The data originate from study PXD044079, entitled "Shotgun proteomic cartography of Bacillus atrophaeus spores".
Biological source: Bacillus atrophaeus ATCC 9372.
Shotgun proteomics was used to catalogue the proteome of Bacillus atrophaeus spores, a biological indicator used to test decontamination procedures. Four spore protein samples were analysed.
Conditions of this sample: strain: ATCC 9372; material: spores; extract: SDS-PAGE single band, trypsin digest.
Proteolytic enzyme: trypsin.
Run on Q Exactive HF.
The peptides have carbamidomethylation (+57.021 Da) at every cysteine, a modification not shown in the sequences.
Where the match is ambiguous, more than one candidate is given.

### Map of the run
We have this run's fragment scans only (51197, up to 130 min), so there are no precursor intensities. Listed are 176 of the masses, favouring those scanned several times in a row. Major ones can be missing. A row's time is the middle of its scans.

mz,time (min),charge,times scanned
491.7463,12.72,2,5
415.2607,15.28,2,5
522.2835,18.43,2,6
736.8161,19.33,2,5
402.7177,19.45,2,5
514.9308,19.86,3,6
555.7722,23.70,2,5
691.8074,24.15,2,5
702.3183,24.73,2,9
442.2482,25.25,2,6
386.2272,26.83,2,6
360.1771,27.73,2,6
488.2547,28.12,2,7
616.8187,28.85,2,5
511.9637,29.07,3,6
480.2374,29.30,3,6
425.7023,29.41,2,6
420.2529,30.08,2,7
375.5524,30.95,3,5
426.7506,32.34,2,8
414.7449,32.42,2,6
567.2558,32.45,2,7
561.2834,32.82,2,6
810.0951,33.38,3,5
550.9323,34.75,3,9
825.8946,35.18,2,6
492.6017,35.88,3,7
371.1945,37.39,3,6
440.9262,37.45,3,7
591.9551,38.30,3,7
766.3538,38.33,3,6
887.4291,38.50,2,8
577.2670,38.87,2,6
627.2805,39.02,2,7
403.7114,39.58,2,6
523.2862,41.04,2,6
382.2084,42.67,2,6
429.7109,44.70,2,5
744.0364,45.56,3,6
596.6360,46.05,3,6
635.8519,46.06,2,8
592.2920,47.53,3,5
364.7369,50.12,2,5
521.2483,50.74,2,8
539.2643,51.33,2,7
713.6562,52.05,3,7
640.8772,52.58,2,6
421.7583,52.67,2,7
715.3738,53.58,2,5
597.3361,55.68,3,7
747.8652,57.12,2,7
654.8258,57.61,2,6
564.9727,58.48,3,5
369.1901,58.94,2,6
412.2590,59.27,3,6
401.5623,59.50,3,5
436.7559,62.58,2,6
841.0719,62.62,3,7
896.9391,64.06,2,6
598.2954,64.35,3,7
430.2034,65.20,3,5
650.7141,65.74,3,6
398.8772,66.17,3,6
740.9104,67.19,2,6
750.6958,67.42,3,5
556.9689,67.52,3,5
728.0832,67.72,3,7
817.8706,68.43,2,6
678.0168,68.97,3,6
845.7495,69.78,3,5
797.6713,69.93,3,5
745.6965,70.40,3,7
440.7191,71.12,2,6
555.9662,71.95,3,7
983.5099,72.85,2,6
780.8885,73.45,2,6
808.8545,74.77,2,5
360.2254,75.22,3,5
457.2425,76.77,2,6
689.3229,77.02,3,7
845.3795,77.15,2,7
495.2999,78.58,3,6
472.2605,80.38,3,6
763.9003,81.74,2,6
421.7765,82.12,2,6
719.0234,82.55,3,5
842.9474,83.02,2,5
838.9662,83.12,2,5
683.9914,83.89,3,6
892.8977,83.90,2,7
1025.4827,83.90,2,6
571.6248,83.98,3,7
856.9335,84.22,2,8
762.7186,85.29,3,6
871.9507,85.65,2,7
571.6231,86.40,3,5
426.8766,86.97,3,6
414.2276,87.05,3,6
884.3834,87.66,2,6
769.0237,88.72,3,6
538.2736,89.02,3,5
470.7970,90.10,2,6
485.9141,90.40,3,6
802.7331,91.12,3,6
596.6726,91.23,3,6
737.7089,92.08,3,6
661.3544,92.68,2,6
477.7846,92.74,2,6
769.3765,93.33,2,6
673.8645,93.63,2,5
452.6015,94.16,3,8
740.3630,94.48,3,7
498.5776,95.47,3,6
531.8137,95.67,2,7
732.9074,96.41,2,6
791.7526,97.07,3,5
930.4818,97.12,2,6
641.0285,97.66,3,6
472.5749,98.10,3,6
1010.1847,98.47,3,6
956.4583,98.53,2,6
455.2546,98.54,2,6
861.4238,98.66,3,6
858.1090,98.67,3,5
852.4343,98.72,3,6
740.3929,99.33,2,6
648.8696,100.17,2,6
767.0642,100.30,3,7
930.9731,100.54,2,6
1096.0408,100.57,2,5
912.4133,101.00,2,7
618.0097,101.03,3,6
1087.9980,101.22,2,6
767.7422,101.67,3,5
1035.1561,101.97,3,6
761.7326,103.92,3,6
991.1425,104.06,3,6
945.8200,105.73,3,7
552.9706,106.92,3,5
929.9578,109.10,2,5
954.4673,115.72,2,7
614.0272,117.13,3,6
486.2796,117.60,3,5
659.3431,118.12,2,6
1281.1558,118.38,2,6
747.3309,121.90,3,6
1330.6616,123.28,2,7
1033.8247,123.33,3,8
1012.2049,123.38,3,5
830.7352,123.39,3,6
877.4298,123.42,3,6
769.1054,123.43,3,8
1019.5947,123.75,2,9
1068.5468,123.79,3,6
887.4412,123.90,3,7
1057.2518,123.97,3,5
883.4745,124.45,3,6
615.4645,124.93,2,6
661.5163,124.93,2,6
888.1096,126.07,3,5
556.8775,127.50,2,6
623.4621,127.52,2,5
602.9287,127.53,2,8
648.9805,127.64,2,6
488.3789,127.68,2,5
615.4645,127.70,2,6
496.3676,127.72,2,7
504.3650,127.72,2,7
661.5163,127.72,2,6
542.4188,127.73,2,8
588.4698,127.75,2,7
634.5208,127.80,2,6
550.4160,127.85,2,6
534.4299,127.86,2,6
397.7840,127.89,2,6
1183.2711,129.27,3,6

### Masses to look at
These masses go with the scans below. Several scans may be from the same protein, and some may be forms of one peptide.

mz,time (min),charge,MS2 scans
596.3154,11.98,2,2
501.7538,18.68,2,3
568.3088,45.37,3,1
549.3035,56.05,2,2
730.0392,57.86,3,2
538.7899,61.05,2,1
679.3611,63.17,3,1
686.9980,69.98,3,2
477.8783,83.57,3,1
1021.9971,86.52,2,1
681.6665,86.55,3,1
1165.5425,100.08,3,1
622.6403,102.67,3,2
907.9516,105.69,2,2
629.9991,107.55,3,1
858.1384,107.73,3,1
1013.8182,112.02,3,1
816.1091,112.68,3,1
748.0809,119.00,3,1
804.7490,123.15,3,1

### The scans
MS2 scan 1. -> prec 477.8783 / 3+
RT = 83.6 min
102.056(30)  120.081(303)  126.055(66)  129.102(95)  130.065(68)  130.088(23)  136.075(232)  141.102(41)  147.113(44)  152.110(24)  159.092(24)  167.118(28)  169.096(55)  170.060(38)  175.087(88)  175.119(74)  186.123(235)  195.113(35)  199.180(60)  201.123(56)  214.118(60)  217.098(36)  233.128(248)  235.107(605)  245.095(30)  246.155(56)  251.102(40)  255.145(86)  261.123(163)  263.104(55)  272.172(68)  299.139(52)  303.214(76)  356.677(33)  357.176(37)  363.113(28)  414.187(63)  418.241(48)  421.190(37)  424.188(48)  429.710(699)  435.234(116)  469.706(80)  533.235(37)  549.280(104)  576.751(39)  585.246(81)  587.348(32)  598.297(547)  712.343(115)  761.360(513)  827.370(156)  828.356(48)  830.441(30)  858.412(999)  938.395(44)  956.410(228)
Fragment ions: 147.11: y1, 303.21: y2, 152.11: y2^2, 418.24: y3, 549.28: y4, 712.34: y5, 356.68: y5^2, 827.37: y6, 414.19: y6^2, 956.41: y7, 263.10: b2, 129.10: y1-H2O, 130.09: y1-NH3, 938.40: y7-H2O, 469.71: y7-H2O^2, 576.75: y9-NH3^2, 245.10: b2-H2O, 235.11: a2, 102.06: imm E, 120.08: imm F, 136.08: imm Y
Likeliest peptide: DFNVEDYMDRK (confidence 99%)
Source protein: 3-oxoacyl-[acyl-carrier-protein] synthase 2 (BATR1942_03300, A0ABM5LV39)

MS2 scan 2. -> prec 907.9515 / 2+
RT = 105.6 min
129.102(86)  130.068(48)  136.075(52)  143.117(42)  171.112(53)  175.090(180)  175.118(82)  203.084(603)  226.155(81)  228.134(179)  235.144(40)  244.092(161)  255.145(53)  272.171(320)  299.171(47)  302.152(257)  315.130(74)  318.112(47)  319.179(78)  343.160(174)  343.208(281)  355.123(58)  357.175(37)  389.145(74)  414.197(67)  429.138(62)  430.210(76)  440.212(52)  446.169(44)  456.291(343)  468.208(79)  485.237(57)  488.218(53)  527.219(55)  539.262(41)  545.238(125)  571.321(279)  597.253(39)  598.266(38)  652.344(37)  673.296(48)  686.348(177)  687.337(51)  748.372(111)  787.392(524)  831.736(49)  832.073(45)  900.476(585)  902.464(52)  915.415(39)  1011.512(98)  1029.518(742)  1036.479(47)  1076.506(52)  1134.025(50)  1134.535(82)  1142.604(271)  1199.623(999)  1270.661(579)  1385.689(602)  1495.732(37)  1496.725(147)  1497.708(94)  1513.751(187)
Fragment ions: 175.12: y1, 272.17: y2, 343.21: y3, 456.29: y4, 571.32: y5, 686.35: y6, 787.39: y7, 900.48: y8, 1029.52: y9, 1142.60: y10, 1199.62: y11, 1270.66: y12, 1385.69: y13, 1513.75: y14, 203.08: b2, 302.15: b3, 430.21: b4, 545.24: b5, 673.30: b7, 915.42: b9, 255.15: y2-NH3, 1011.51: y9-H2O, 1495.73: y14-H2O, 1496.73: y14-NH3, 748.37: y14-H2O^2, 598.27: b6-H2O, 175.09: a2, 143.12: int AV-CO, 171.11: int AV, 228.13: int VQ, 244.09: int QD, 299.17: int AVQ, 315.13: int QDA, 343.16: int VQD, 357.18: int DAGL, 414.20: int AVQD
Likeliest peptide: MAVQDAGLEITDDIAPR (confidence 99%)
Source protein: 3-oxoacyl-[acyl-carrier-protein] synthase 2 (BATR1942_03300, A0ABM5LV39)

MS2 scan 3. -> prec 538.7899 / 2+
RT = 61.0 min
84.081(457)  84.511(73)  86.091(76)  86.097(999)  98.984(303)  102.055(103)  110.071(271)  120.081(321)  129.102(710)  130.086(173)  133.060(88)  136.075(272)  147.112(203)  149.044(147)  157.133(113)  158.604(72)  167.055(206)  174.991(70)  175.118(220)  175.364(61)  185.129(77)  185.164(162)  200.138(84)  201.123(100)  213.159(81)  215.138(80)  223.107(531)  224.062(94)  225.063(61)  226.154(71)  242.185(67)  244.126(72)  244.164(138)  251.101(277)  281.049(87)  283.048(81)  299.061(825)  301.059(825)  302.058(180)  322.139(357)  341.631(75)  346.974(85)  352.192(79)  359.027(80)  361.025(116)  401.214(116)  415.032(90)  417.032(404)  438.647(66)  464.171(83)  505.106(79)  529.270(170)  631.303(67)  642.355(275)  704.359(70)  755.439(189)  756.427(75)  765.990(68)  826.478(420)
Fragment ions: 175.12: y1, 401.21: y3, 529.27: y4, 642.36: y5, 755.44: y6, 826.48: y7, 251.10: b2, 322.14: b3, 223.11: a2, 86.10: imm L/I, 102.06: imm E, 136.08: imm Y
Likeliest peptide: SYALIQPER (confidence 99%)
Source protein: Transcriptional regulator of the glucitol operon (BATR1942_00560, A0ABM5LT78)

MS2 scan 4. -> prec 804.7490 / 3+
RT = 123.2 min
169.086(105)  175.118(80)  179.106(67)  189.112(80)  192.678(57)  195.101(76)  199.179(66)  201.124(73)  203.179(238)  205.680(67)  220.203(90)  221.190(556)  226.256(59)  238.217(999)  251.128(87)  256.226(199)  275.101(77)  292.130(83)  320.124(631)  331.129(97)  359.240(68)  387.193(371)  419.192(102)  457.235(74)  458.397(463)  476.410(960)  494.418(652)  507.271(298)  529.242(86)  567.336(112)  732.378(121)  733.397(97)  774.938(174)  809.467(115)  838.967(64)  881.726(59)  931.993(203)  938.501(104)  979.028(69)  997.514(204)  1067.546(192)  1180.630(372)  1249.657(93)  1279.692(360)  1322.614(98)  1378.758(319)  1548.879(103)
Fragment ions: 175.12: y1, 359.24: y3, 567.34: y5, 809.47: y7, 938.50: y8, 1067.55: y9, 1180.63: y10, 1279.69: y11, 1378.76: y12, 1548.88: y14, 774.94: y14^2, 838.97: y16^2, 931.99: y18^2, 997.51: y19^2, 320.12: b3, 419.19: b4, 292.13: a3
Likeliest peptide: DGFVMGEGAGIVVLEELEHALAR (confidence 99%)
Source protein: 3-oxoacyl-[acyl-carrier-protein] synthase 2 (BATR1942_03300, A0ABM5LV39)

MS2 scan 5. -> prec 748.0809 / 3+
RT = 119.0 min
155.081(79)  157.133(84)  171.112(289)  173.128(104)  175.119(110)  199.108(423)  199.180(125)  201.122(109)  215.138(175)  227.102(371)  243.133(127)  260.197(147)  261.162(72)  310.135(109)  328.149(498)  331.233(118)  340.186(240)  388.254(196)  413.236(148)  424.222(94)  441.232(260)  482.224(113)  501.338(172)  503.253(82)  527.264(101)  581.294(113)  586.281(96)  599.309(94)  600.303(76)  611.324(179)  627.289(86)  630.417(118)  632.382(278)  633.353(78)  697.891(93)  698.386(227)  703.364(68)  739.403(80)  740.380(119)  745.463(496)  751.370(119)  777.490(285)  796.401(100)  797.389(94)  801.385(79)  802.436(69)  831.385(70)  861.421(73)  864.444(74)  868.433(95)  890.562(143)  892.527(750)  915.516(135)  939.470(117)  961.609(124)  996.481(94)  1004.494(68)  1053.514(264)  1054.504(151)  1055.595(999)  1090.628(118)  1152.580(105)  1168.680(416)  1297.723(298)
Fragment ions: 260.20: y2, 331.23: y3, 630.42: y6, 777.49: y7, 890.56: y8, 961.61: y9, 627.29: b6, 740.38: b7, 797.39: b8, 868.43: b9, 939.47: b10, 996.48: b11, 1053.51: b12, 527.26: b12^2, 1152.58: b13
Likeliest peptide: SMTGHLLGAAGGVEAIFSVLAIK (confidence 99%)
Source protein: 3-oxoacyl-[acyl-carrier-protein] synthase 2 (BATR1942_03300, A0ABM5LV39)
Likely co-fragmented peptide: TPELYFIMLGAIK [z=2] - 199.11: b2, 328.15: b3, 388.25: y4, 441.23: b4, 501.34: y5, 632.38: y6, 745.46: y7, 751.37: b6, 864.44: b7, 892.53: y8, 1055.60: y9, 1168.68: y10, 1297.72: y11

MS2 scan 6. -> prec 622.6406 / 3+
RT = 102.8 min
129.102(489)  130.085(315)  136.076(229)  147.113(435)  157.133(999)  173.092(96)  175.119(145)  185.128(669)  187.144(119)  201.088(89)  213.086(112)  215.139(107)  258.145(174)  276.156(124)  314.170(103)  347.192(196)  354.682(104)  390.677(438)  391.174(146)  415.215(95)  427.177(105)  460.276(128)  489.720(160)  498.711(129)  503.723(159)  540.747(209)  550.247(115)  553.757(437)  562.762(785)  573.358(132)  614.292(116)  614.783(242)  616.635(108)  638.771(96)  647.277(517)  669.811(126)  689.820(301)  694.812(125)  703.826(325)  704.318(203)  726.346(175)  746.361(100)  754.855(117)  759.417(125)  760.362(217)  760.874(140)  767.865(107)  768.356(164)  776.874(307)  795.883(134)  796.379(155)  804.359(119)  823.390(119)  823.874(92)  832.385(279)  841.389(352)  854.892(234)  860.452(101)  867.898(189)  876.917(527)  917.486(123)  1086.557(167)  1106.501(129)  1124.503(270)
Fragment ions: 147.11: y1, 276.16: y2, 347.19: y3, 460.28: y4, 703.83: b12^2, 760.36: b13^2, 795.88: b14^2, 129.10: y1-H2O, 130.09: y1-NH3, 258.15: y2-H2O, 694.81: b12-H2O^2, 616.64: precursor-H2O^3, 796.38: b14^2 isotope
Likeliest peptide: M(ox)SQVVREM(ox)IDANLAEK (confidence 50%)
Source protein: HTH-type transcriptional regulator (BATR1942_14855, A0ABM5M160), if the peptide is right

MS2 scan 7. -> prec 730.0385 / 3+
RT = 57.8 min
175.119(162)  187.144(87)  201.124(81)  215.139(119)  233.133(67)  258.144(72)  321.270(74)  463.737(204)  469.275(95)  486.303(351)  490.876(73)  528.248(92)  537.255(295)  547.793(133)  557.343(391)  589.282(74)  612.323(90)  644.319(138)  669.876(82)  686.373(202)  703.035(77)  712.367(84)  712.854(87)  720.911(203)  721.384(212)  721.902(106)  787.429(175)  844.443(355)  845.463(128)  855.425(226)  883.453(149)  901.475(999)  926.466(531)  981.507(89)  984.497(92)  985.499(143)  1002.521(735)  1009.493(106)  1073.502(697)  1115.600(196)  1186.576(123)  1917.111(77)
Fragment ions: 175.12: y1, 486.30: y4, 557.34: y5, 686.37: y6, 787.43: y7, 844.44: y8, 901.48: y9, 1002.52: y10, 1115.60: y11, 855.43: b8, 926.47: b9, 463.74: b9^2, 1073.50: b10, 537.26: b10^2, 1186.58: b11, 644.32: b12^2, 469.28: y4-NH3, 883.45: y9-H2O, 984.50: y10-H2O, 985.50: y10-NH3, 528.25: b10-H2O^2, 187.14: int IT-CO, 215.14: int IT
Likeliest peptide: VIQRGDADAM(ox)ITGGTEAPLTR (confidence 99%)
Source protein: 3-oxoacyl-[acyl-carrier-protein] synthase 2 (BATR1942_03300, A0ABM5LV39)

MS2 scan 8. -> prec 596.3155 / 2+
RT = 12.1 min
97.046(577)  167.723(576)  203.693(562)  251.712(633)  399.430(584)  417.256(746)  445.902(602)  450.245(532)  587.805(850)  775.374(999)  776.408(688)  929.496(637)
Fragment ions: 417.26: y3, 776.41: y6, 775.37: b7, 587.81: precursor-NH3^2
Likeliest peptide: TASRPFDKNR (confidence 60%)
Source protein: 3-oxoacyl-[acyl-carrier-protein] synthase 2 (BATR1942_03300, A0ABM5LV39), if the peptide is right

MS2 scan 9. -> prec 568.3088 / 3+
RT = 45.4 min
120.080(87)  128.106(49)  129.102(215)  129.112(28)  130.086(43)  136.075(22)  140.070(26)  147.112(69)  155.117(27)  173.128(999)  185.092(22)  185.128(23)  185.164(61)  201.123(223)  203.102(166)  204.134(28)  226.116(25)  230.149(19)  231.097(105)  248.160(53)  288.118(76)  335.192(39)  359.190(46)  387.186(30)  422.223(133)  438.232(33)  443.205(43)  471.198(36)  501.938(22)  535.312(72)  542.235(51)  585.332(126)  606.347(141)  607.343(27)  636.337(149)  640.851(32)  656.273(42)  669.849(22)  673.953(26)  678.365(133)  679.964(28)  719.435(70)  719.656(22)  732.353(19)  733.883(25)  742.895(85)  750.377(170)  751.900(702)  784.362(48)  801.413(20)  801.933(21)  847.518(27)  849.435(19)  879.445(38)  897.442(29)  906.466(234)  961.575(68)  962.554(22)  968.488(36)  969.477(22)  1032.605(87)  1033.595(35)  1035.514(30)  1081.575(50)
Fragment ions: 147.11: y1, 248.16: y2, 335.19: y3, 422.22: y4, 535.31: y5, 606.35: y6, 719.44: y7, 847.52: y8, 961.58: y9, 1032.61: y10, 585.33: y11^2, 678.37: y13^2, 751.90: y14^2, 201.12: b2, 129.10: y1-H2O, 130.09: y1-NH3, 230.15: y2-H2O, 203.10: y4-NH3^2, 640.85: y12-H2O^2, 669.85: y13-NH3^2, 742.90: y14-H2O^2, 173.13: a2, 185.13: int LA, 359.19: int AISS, 471.20: int FGEH, 120.08: imm F
Likeliest peptide: TVFGEHANKLAISSTK (confidence 99%)
Source protein: 3-oxoacyl-[acyl-carrier-protein] synthase 2 (BATR1942_03300, A0ABM5LV39)
Likely co-fragmented peptide: TEGVNPTGSFK [z=2] - 231.10: b2, 288.12: b3, 387.19: b4, 438.23: y4, 636.34: y6, 750.38: y7, 906.47: y9, 1035.51: y10

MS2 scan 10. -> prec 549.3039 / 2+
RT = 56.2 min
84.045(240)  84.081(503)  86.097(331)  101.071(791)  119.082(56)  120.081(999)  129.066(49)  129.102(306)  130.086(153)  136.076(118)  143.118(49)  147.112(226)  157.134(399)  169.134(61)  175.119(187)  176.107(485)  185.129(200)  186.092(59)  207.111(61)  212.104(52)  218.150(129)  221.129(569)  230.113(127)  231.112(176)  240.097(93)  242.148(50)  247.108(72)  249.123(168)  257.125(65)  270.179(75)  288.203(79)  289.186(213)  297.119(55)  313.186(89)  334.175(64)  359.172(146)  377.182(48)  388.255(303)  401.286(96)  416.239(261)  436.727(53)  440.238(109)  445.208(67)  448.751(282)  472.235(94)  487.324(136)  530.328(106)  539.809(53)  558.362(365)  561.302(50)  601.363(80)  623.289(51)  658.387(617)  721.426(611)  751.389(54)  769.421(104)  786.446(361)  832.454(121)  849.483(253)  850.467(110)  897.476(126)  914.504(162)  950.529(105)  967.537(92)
Fragment ions: 147.11: y1, 218.15: y2, 289.19: y3, 388.26: y4, 487.32: y5, 558.36: y6, 721.43: y7, 849.48: y8, 950.53: y9, 249.12: b2, 377.18: b3, 129.10: y1-H2O, 130.09: y1-NH3, 832.45: y8-NH3, 231.11: b2-H2O, 359.17: b3-H2O, 221.13: a2, 242.15: int VAA, 270.18: int AVV, 334.18: int YAV, 84.05: imm Q-NH3, 84.08: imm K-NH3, 101.07: imm Q, 120.08: imm F, 136.08: imm Y
Likeliest peptide: FTQYAVVAAK (confidence 99%)
Source protein: 3-oxoacyl-[acyl-carrier-protein] synthase 2 (BATR1942_03300, A0ABM5LV39)
Likely co-fragmented peptide: ALQQGAELIR [z=2] - 175.12: y1, 185.13: b2, 288.20: y2, 313.19: b3, 401.29: y3, 530.33: y4, 601.36: y5, 658.39: y6, 786.45: y7, 914.50: y8

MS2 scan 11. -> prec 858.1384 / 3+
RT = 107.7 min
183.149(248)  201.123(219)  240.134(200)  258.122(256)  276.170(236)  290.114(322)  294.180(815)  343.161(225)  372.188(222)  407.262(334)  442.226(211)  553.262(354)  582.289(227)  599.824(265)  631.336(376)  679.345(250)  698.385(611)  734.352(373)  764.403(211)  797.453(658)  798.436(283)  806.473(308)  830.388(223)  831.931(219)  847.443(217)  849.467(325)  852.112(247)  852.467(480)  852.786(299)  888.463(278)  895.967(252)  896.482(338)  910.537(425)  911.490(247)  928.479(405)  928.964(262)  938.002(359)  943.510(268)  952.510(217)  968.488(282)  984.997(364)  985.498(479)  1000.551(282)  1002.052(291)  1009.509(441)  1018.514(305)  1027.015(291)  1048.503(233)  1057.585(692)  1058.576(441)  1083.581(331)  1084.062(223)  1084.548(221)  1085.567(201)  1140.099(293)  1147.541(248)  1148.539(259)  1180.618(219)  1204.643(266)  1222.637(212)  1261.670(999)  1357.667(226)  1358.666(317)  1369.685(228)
Fragment ions: 294.18: y2, 407.26: y3, 806.47: y7, 1000.55: y9, 1057.59: y10, 1204.64: y11, 1261.67: y12, 631.34: y12^2, 831.93: y16^2, 888.46: y17^2, 938.00: y18^2, 1222.64: y23^2, 372.19: b3, 698.39: b6, 797.45: b7, 910.54: b8, 599.82: b11^2, 1027.02: b20^2, 1083.58: b21^2, 1140.10: b22^2, 276.17: y2-H2O, 240.13: b2-NH3, 582.29: b5-NH3, 1180.62: b11-H2O, 1018.51: b20-NH3^2, 852.47: precursor-NH3^3, 201.12: int LS, 343.16: int DLN, 442.23: int DLNV
Likeliest peptide: KQDLNVVLSNSLGFGGHNATLIFK (confidence 99%)
Source protein: 3-oxoacyl-[acyl-carrier-protein] synthase 2 (BATR1942_03300, A0ABM5LV39)

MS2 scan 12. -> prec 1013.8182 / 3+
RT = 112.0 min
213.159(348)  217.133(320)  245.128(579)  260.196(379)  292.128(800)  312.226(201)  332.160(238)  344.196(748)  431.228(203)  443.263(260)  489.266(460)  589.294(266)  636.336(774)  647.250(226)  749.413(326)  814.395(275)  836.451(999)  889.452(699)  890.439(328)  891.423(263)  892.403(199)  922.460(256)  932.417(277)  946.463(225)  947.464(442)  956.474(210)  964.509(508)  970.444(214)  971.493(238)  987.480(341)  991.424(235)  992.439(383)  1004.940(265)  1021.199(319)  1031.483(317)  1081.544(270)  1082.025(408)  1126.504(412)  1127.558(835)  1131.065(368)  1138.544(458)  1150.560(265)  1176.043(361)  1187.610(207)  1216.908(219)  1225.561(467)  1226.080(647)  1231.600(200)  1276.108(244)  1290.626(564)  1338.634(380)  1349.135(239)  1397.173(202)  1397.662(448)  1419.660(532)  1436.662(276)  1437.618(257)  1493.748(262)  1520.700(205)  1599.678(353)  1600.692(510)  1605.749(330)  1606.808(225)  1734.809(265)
Fragment ions: 260.20: y2, 489.27: y5, 636.34: y6, 749.41: y7, 836.45: y8, 964.51: y9, 1127.56: y10, 1290.63: y11, 1419.66: y12, 1605.75: y14, 1734.81: y15, 1126.50: y19^2, 1176.04: y20^2, 1225.56: y21^2, 1397.17: y24^2, 589.29: b6, 1520.70: b14, 947.46: y9-NH3, 332.16: int SPF, 344.20: int PFV, 431.23: int SPFV, 443.26: int PFVV
Likeliest peptide: SASPFVVVDNCKESVEYYQSIFGGDIK isolated at M+1 (confidence 99%)
Source protein: Glyoxalase/fosfomycin resistance/dioxygenase domain-containing protein (BATR1942_20445, A0ABN3ZGQ7)

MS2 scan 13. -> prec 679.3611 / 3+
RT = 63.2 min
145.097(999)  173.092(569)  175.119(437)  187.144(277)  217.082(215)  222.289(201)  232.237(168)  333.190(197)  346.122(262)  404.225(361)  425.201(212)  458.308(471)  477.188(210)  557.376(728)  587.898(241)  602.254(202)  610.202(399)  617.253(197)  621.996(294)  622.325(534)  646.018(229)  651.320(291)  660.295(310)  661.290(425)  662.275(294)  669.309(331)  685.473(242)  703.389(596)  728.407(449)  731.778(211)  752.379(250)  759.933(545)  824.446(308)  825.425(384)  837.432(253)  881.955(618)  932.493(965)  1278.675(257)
Fragment ions: 175.12: y1, 458.31: y4, 557.38: y5, 685.47: y6, 703.39: y12^2, 759.93: y13^2, 824.45: y14^2, 932.49: y16^2, 622.00: y16^3, 173.09: b2, 145.10: a2, 217.08: int TD, 346.12: int TDE, 622.33: y16^3 isotope
Likeliest peptide: TATDEIKEGQYDKVVLAR (confidence 99%)
Source protein: Isochorismate synthase MenF (menF, A0ABN3ZGZ2)

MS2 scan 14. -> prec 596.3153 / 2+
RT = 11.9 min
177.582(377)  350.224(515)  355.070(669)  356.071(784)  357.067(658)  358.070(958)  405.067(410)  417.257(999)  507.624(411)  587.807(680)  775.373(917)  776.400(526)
Fragment ions: 417.26: y3, 776.40: y6, 775.37: b7, 587.81: precursor-NH3^2
Likeliest peptide: TASRPFDKNR (confidence 60%)
Source protein: 3-oxoacyl-[acyl-carrier-protein] synthase 2 (BATR1942_03300, A0ABM5LV39), if the peptide is right

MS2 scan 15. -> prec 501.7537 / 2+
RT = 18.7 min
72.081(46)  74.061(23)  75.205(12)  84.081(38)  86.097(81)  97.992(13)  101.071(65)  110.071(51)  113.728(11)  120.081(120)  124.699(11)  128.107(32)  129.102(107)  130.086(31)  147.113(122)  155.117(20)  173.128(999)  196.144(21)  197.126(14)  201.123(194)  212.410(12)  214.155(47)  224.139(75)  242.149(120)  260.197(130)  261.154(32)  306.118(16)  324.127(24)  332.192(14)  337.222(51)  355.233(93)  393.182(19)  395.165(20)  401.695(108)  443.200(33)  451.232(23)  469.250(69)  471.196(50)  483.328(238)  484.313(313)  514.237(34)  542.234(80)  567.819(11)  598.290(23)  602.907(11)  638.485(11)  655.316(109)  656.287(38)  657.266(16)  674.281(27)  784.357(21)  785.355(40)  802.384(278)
Against scan 9, this peptide measures about 700.41 Da lighter. Shared peaks include scan 9's b2 and y1. Shifted by that mass, divided by the ion's charge: that scan's y10 to 332.19 (y3 here), y14^2 to 401.70 (y7^2 here).
Fragment ions: 147.11: y1, 261.15: y2, 332.19: y3, 469.25: y4, 598.29: y5, 655.32: y6, 802.38: y7, 401.70: y7^2, 451.23: y8^2, 201.12: b2, 129.10: y1-H2O, 130.09: y1-NH3, 785.36: y7-NH3, 393.18: y7-NH3^2, 74.06: a1, 173.13: a2, 395.17: int GEHA, 471.20: int FGEH, 72.08: imm V, 84.08: imm K-NH3, 110.07: imm H, 120.08: imm F
Likeliest peptide: TVFGEHANK (confidence 99%)
Source protein: 3-oxoacyl-[acyl-carrier-protein] synthase 2 (BATR1942_03300, A0ABM5LV39)

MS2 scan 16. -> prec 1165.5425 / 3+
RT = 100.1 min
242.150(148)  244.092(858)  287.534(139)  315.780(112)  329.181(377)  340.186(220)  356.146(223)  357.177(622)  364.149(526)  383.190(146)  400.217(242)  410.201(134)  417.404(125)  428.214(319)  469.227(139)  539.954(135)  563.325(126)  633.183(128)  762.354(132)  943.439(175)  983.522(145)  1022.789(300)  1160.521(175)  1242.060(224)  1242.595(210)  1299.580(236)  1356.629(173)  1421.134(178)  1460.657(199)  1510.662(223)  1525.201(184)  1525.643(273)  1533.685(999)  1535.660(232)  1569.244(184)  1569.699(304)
Fragment ions: 563.33: y5, 983.52: y8, 1242.06: y21^2, 1299.58: y22^2, 1533.69: y26^2, 1569.24: y27^2, 244.09: b3, 357.18: b4, 428.21: b5, 1525.20: y26-NH3^2, 410.20: b5-H2O, 329.18: a4, 400.22: a5, 242.15: int AGL, 356.15: int PEE, 469.23: int PEEI
Likeliest peptide: DAGLAPEEIDYINAHGTSTYYNDKYETMAIK isolated at M+1 (confidence 60%)
Source protein: 3-oxoacyl-[acyl-carrier-protein] synthase 2 (BATR1942_03300, A0ABM5LV39), if the peptide is right

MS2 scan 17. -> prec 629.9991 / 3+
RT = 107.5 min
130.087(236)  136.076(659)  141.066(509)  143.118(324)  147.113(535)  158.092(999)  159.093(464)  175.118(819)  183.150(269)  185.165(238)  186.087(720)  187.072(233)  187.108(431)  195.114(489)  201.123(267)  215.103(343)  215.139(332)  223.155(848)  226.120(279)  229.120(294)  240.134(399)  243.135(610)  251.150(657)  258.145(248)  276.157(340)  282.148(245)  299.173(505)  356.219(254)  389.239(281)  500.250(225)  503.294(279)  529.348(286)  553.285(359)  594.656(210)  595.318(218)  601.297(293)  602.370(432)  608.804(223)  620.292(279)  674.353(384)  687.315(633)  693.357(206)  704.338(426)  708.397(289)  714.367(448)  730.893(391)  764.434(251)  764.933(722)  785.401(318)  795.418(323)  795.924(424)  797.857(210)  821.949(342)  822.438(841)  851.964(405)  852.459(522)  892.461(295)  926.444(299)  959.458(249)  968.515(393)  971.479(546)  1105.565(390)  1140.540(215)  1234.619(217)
Fragment ions: 147.11: y1, 276.16: y2, 389.24: y3, 968.52: y8, 1105.57: y9, 553.29: y9^2, 1234.62: y10, 674.35: y11^2, 730.89: y12^2, 795.42: y13^2, 851.96: y14^2, 186.09: b2, 299.17: b3, 130.09: y1-NH3, 258.15: y2-H2O, 608.80: y10-H2O^2, 282.15: b3-NH3, 158.09: a2, 356.22: int LEI, 795.92: y13^2 isotope, 852.46: y14^2 isotope
Likeliest peptide: NALEIIEHAEEHLIEK (confidence 99%)
Source protein: HTH-type transcriptional regulator (BATR1942_14855, A0ABM5M160)

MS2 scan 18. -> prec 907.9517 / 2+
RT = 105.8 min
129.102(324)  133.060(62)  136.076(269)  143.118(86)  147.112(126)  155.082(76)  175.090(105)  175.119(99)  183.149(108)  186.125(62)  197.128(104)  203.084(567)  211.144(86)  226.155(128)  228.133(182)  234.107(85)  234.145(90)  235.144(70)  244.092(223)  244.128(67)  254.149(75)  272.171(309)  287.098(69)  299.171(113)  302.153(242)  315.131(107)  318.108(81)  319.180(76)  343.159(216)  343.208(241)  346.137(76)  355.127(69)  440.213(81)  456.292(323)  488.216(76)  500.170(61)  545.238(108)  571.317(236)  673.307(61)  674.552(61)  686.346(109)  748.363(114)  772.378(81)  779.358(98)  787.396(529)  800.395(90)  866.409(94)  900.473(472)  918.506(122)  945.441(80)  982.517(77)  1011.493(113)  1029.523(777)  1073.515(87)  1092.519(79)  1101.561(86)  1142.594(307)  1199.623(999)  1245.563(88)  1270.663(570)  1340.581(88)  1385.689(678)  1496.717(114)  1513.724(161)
Same precursor as scan 2 and at about the same time. Shared peaks include that scan's y6, y7, y8, y9, y10, y11, y12 and y13.
Fragment ions: 175.12: y1, 272.17: y2, 343.21: y3, 456.29: y4, 571.32: y5, 686.35: y6, 787.40: y7, 900.47: y8, 1029.52: y9, 1142.59: y10, 1199.62: y11, 1270.66: y12, 1385.69: y13, 203.08: b2, 302.15: b3, 545.24: b5, 1496.72: y14-NH3, 175.09: a2, 228.13: int VQ, 244.09: int QD, 299.17: int AVQ, 315.13: int QDA, 343.16: int VQD
Likeliest peptide: MAVQDAGLEITDDIAPR (confidence 99%)
Source protein: 3-oxoacyl-[acyl-carrier-protein] synthase 2 (BATR1942_03300, A0ABM5LV39)

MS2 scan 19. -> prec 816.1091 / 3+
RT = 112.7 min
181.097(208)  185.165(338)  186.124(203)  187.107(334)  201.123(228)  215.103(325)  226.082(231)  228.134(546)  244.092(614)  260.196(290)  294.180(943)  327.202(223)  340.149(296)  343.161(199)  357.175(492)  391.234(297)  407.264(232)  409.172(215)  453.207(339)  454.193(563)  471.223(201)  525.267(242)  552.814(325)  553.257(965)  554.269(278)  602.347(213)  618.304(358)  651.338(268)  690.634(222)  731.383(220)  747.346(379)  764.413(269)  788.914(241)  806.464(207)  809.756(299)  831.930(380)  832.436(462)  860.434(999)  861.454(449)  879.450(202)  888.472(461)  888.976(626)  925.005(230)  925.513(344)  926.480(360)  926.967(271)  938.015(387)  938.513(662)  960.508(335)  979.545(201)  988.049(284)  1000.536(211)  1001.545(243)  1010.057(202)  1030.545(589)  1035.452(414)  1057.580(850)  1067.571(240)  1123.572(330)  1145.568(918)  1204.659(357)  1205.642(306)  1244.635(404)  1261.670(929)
Fragment ions: 294.18: y2, 407.26: y3, 806.46: y7, 1057.58: y10, 1204.66: y11, 1261.67: y12, 731.38: y14^2, 831.93: y16^2, 888.47: y17^2, 938.02: y18^2, 244.09: b2, 357.18: b3, 471.22: b4, 925.51: y8-H2O, 1244.64: y12-NH3, 226.08: b2-H2O, 340.15: b3-NH3, 453.21: b4-H2O, 454.19: b4-NH3, 553.26: b5-NH3, 651.34: b6-H2O, 1067.57: b21-NH3^2, 809.76: precursor-NH3^3, 201.12: int LS, 228.13: int LN, 327.20: int LNV, 343.16: int DLN, 832.44: y16^2 isotope, 888.98: y17^2 isotope, 938.51: y18^2 isotope
Likeliest peptide: QDLNVVLSNSLGFGGHNATLIFK isolated at M+2 (confidence 98%)
Source protein: 3-oxoacyl-[acyl-carrier-protein] synthase 2 (BATR1942_03300, A0ABM5LV39)

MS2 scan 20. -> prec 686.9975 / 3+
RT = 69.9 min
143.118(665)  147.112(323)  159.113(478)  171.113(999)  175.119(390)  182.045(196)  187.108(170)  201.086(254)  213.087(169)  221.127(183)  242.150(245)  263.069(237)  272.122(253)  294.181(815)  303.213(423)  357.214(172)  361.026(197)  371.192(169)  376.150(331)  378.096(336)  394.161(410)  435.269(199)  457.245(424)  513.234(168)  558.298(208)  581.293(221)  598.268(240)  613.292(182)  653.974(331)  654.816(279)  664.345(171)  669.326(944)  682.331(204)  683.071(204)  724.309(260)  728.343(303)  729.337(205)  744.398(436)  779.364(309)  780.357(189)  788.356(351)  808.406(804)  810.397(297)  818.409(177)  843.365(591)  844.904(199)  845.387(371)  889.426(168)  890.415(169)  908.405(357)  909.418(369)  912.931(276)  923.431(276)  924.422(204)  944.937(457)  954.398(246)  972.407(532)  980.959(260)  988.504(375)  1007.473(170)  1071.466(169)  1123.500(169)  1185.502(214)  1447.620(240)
Fragment ions: 147.11: y1, 303.21: y2, 728.34: y5, 843.37: y6, 972.41: y7, 1071.47: y8, 1447.62: y11, 724.31: y11^2, 788.36: y12^2, 844.90: y13^2, 909.42: y14^2, 944.94: y15^2, 653.97: y16^3, 171.11: b2, 242.15: b3, 371.19: b4, 988.50: b9, 779.36: y6-CH4SO, 908.41: y7-CH4SO, 954.40: y7-H2O, 1007.47: y8-CH4SO, 143.12: a2, 272.12: int AAE, 357.21: int LKD
Likeliest peptide: VAAELKDFNVEDYM(ox)DRK (confidence 99%)
Source protein: 3-oxoacyl-[acyl-carrier-protein] synthase 2 (BATR1942_03300, A0ABM5LV39)

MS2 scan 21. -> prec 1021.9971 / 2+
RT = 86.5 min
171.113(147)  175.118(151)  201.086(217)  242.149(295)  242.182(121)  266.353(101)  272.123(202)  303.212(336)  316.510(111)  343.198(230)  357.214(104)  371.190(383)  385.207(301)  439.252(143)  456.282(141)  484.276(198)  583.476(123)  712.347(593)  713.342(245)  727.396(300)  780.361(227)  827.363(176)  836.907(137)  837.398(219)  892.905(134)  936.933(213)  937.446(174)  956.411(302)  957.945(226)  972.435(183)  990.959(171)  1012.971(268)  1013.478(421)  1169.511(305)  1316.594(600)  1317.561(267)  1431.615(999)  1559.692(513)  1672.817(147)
Compared with scan 20, the neutral mass is about 15.99 Da lighter. Shared peaks include scan 20's b2, b3, b4 and y2. Shifted by that mass, divided by the ion's charge: scan 20's y5 to 712.35, y6 to 827.36, y7 to 956.41, y11 to 1431.62, y12^2 to 780.36.
Fragment ions: 303.21: y2, 712.35: y5, 827.36: y6, 956.41: y7, 1169.51: y9, 1316.59: y10, 1431.62: y11, 1559.69: y12, 780.36: y12^2, 1672.82: y13, 836.91: y13^2, 936.93: y15^2, 171.11: b2, 242.15: b3, 371.19: b4, 484.28: b5, 727.40: b7, 892.91: y14-NH3^2, 343.20: a4, 456.28: a5, 1012.97: precursor-H2O^2, 1013.48: precursor-NH3^2, 201.09: int AE, 272.12: int AAE, 357.21: int LKD, 385.21: int AAEL
Likeliest peptide: VAAELKDFNVEDYMDRK (confidence 99%)
Source protein: 3-oxoacyl-[acyl-carrier-protein] synthase 2 (BATR1942_03300, A0ABM5LV39)

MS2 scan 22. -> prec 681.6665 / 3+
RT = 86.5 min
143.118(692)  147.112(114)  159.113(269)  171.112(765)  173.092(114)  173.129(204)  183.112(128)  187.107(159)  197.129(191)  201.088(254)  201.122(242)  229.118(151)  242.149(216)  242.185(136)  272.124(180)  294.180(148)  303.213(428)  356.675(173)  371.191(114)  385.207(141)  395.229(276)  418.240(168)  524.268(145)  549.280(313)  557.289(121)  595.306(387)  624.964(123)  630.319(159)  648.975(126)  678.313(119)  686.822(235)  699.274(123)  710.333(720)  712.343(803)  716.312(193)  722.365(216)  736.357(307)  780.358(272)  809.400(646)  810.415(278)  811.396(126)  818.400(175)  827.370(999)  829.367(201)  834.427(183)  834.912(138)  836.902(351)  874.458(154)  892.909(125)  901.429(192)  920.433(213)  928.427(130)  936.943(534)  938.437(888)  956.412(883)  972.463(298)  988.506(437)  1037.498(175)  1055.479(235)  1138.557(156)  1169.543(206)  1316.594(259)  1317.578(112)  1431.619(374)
The same neutral mass as scan 21, in a different charge state and at about the same time. Shared peaks include scan 21's y5, y6, y7, y10, y11, y12^2, y13^2 and y15^2.
Fragment ions: 147.11: y1, 303.21: y2, 418.24: y3, 549.28: y4, 712.34: y5, 356.68: y5^2, 827.37: y6, 956.41: y7, 1055.48: y8, 1316.59: y10, 1431.62: y11, 716.31: y11^2, 780.36: y12^2, 836.90: y13^2, 901.43: y14^2, 936.94: y15^2, 624.96: y15^3, 972.46: y16^2, 171.11: b2, 242.15: b3, 371.19: b4, 874.46: b8, 988.51: b9, 892.91: y14-NH3^2, 928.43: y15-NH3^2, 143.12: a2, 173.09: int AE-CO, 201.09: int AE, 201.12: int VE-CO, 229.12: int VE, 242.19: int LK, 272.12: int AAE, 385.21: int AAEL
Likeliest peptide: VAAELKDFNVEDYMDRK (confidence 99%)
Source protein: 3-oxoacyl-[acyl-carrier-protein] synthase 2 (BATR1942_03300, A0ABM5LV39)

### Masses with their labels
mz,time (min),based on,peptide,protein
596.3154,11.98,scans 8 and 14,TASRPFDKNR (uncertain),"3-oxoacyl-[acyl-carrier-protein] synthase 2 (A0ABM5LV39), if the peptide is right"
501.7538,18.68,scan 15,TVFGEHANK,3-oxoacyl-[acyl-carrier-protein] synthase 2 (A0ABM5LV39)
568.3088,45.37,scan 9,TVFGEHANKLAISSTK,3-oxoacyl-[acyl-carrier-protein] synthase 2 (A0ABM5LV39)
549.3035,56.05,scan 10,FTQYAVVAAK,3-oxoacyl-[acyl-carrier-protein] synthase 2 (A0ABM5LV39)
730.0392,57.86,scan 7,VIQRGDADAM(ox)ITGGTEAPLTR,3-oxoacyl-[acyl-carrier-protein] synthase 2 (A0ABM5LV39)
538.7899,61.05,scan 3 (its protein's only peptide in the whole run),SYALIQPER,Transcriptional regulator of the glucitol operon (A0ABM5LT78) (rests on one peptide)
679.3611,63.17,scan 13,TATDEIKEGQYDKVVLAR,menF
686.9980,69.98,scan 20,VAAELKDFNVEDYM(ox)DRK,3-oxoacyl-[acyl-carrier-protein] synthase 2 (A0ABM5LV39)
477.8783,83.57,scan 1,DFNVEDYMDRK,3-oxoacyl-[acyl-carrier-protein] synthase 2 (A0ABM5LV39)
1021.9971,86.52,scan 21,VAAELKDFNVEDYMDRK,3-oxoacyl-[acyl-carrier-protein] synthase 2 (A0ABM5LV39)
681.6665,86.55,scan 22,VAAELKDFNVEDYMDRK,3-oxoacyl-[acyl-carrier-protein] synthase 2 (A0ABM5LV39)
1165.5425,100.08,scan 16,DAGLAPEEIDYINAHGTSTYYNDKYETMAIK isolated at M+1 (uncertain),"3-oxoacyl-[acyl-carrier-protein] synthase 2 (A0ABM5LV39), if the peptide is right"
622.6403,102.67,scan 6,M(ox)SQVVREM(ox)IDANLAEK (uncertain),"HTH-type transcriptional regulator (A0ABM5M160), if the peptide is right"
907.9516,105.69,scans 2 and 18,MAVQDAGLEITDDIAPR,3-oxoacyl-[acyl-carrier-protein] synthase 2 (A0ABM5LV39)
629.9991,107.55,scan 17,NALEIIEHAEEHLIEK,HTH-type transcriptional regulator (A0ABM5M160)
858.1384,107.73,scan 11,KQDLNVVLSNSLGFGGHNATLIFK,3-oxoacyl-[acyl-carrier-protein] synthase 2 (A0ABM5LV39)
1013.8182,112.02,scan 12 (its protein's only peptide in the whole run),SASPFVVVDNCKESVEYYQSIFGGDIK isolated at M+1,Glyoxalase/fosfomycin resistance/dioxygenase domain-containing protein (A0ABN3ZGQ7) (rests on one peptide)
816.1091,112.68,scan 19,QDLNVVLSNSLGFGGHNATLIFK isolated at M+2,3-oxoacyl-[acyl-carrier-protein] synthase 2 (A0ABM5LV39)
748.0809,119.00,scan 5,SMTGHLLGAAGGVEAIFSVLAIK,3-oxoacyl-[acyl-carrier-protein] synthase 2 (A0ABM5LV39)
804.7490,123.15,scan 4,DGFVMGEGAGIVVLEELEHALAR,3-oxoacyl-[acyl-carrier-protein] synthase 2 (A0ABM5LV39)

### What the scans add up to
- Scans 1, 2, 4, 5, 7, 9, 10, 11, 15, 18, 19, 20, 21 and 22: 11 peptides of 3-oxoacyl-[acyl-carrier-protein] synthase 2 (BATR1942_03300, A0ABM5LV39). These scans cover residues 50-66, 74-100, 177-197, 227-249, 320-358 and 386-409 of its 412 residues. Scans 8, 14 and 16 may belong here too.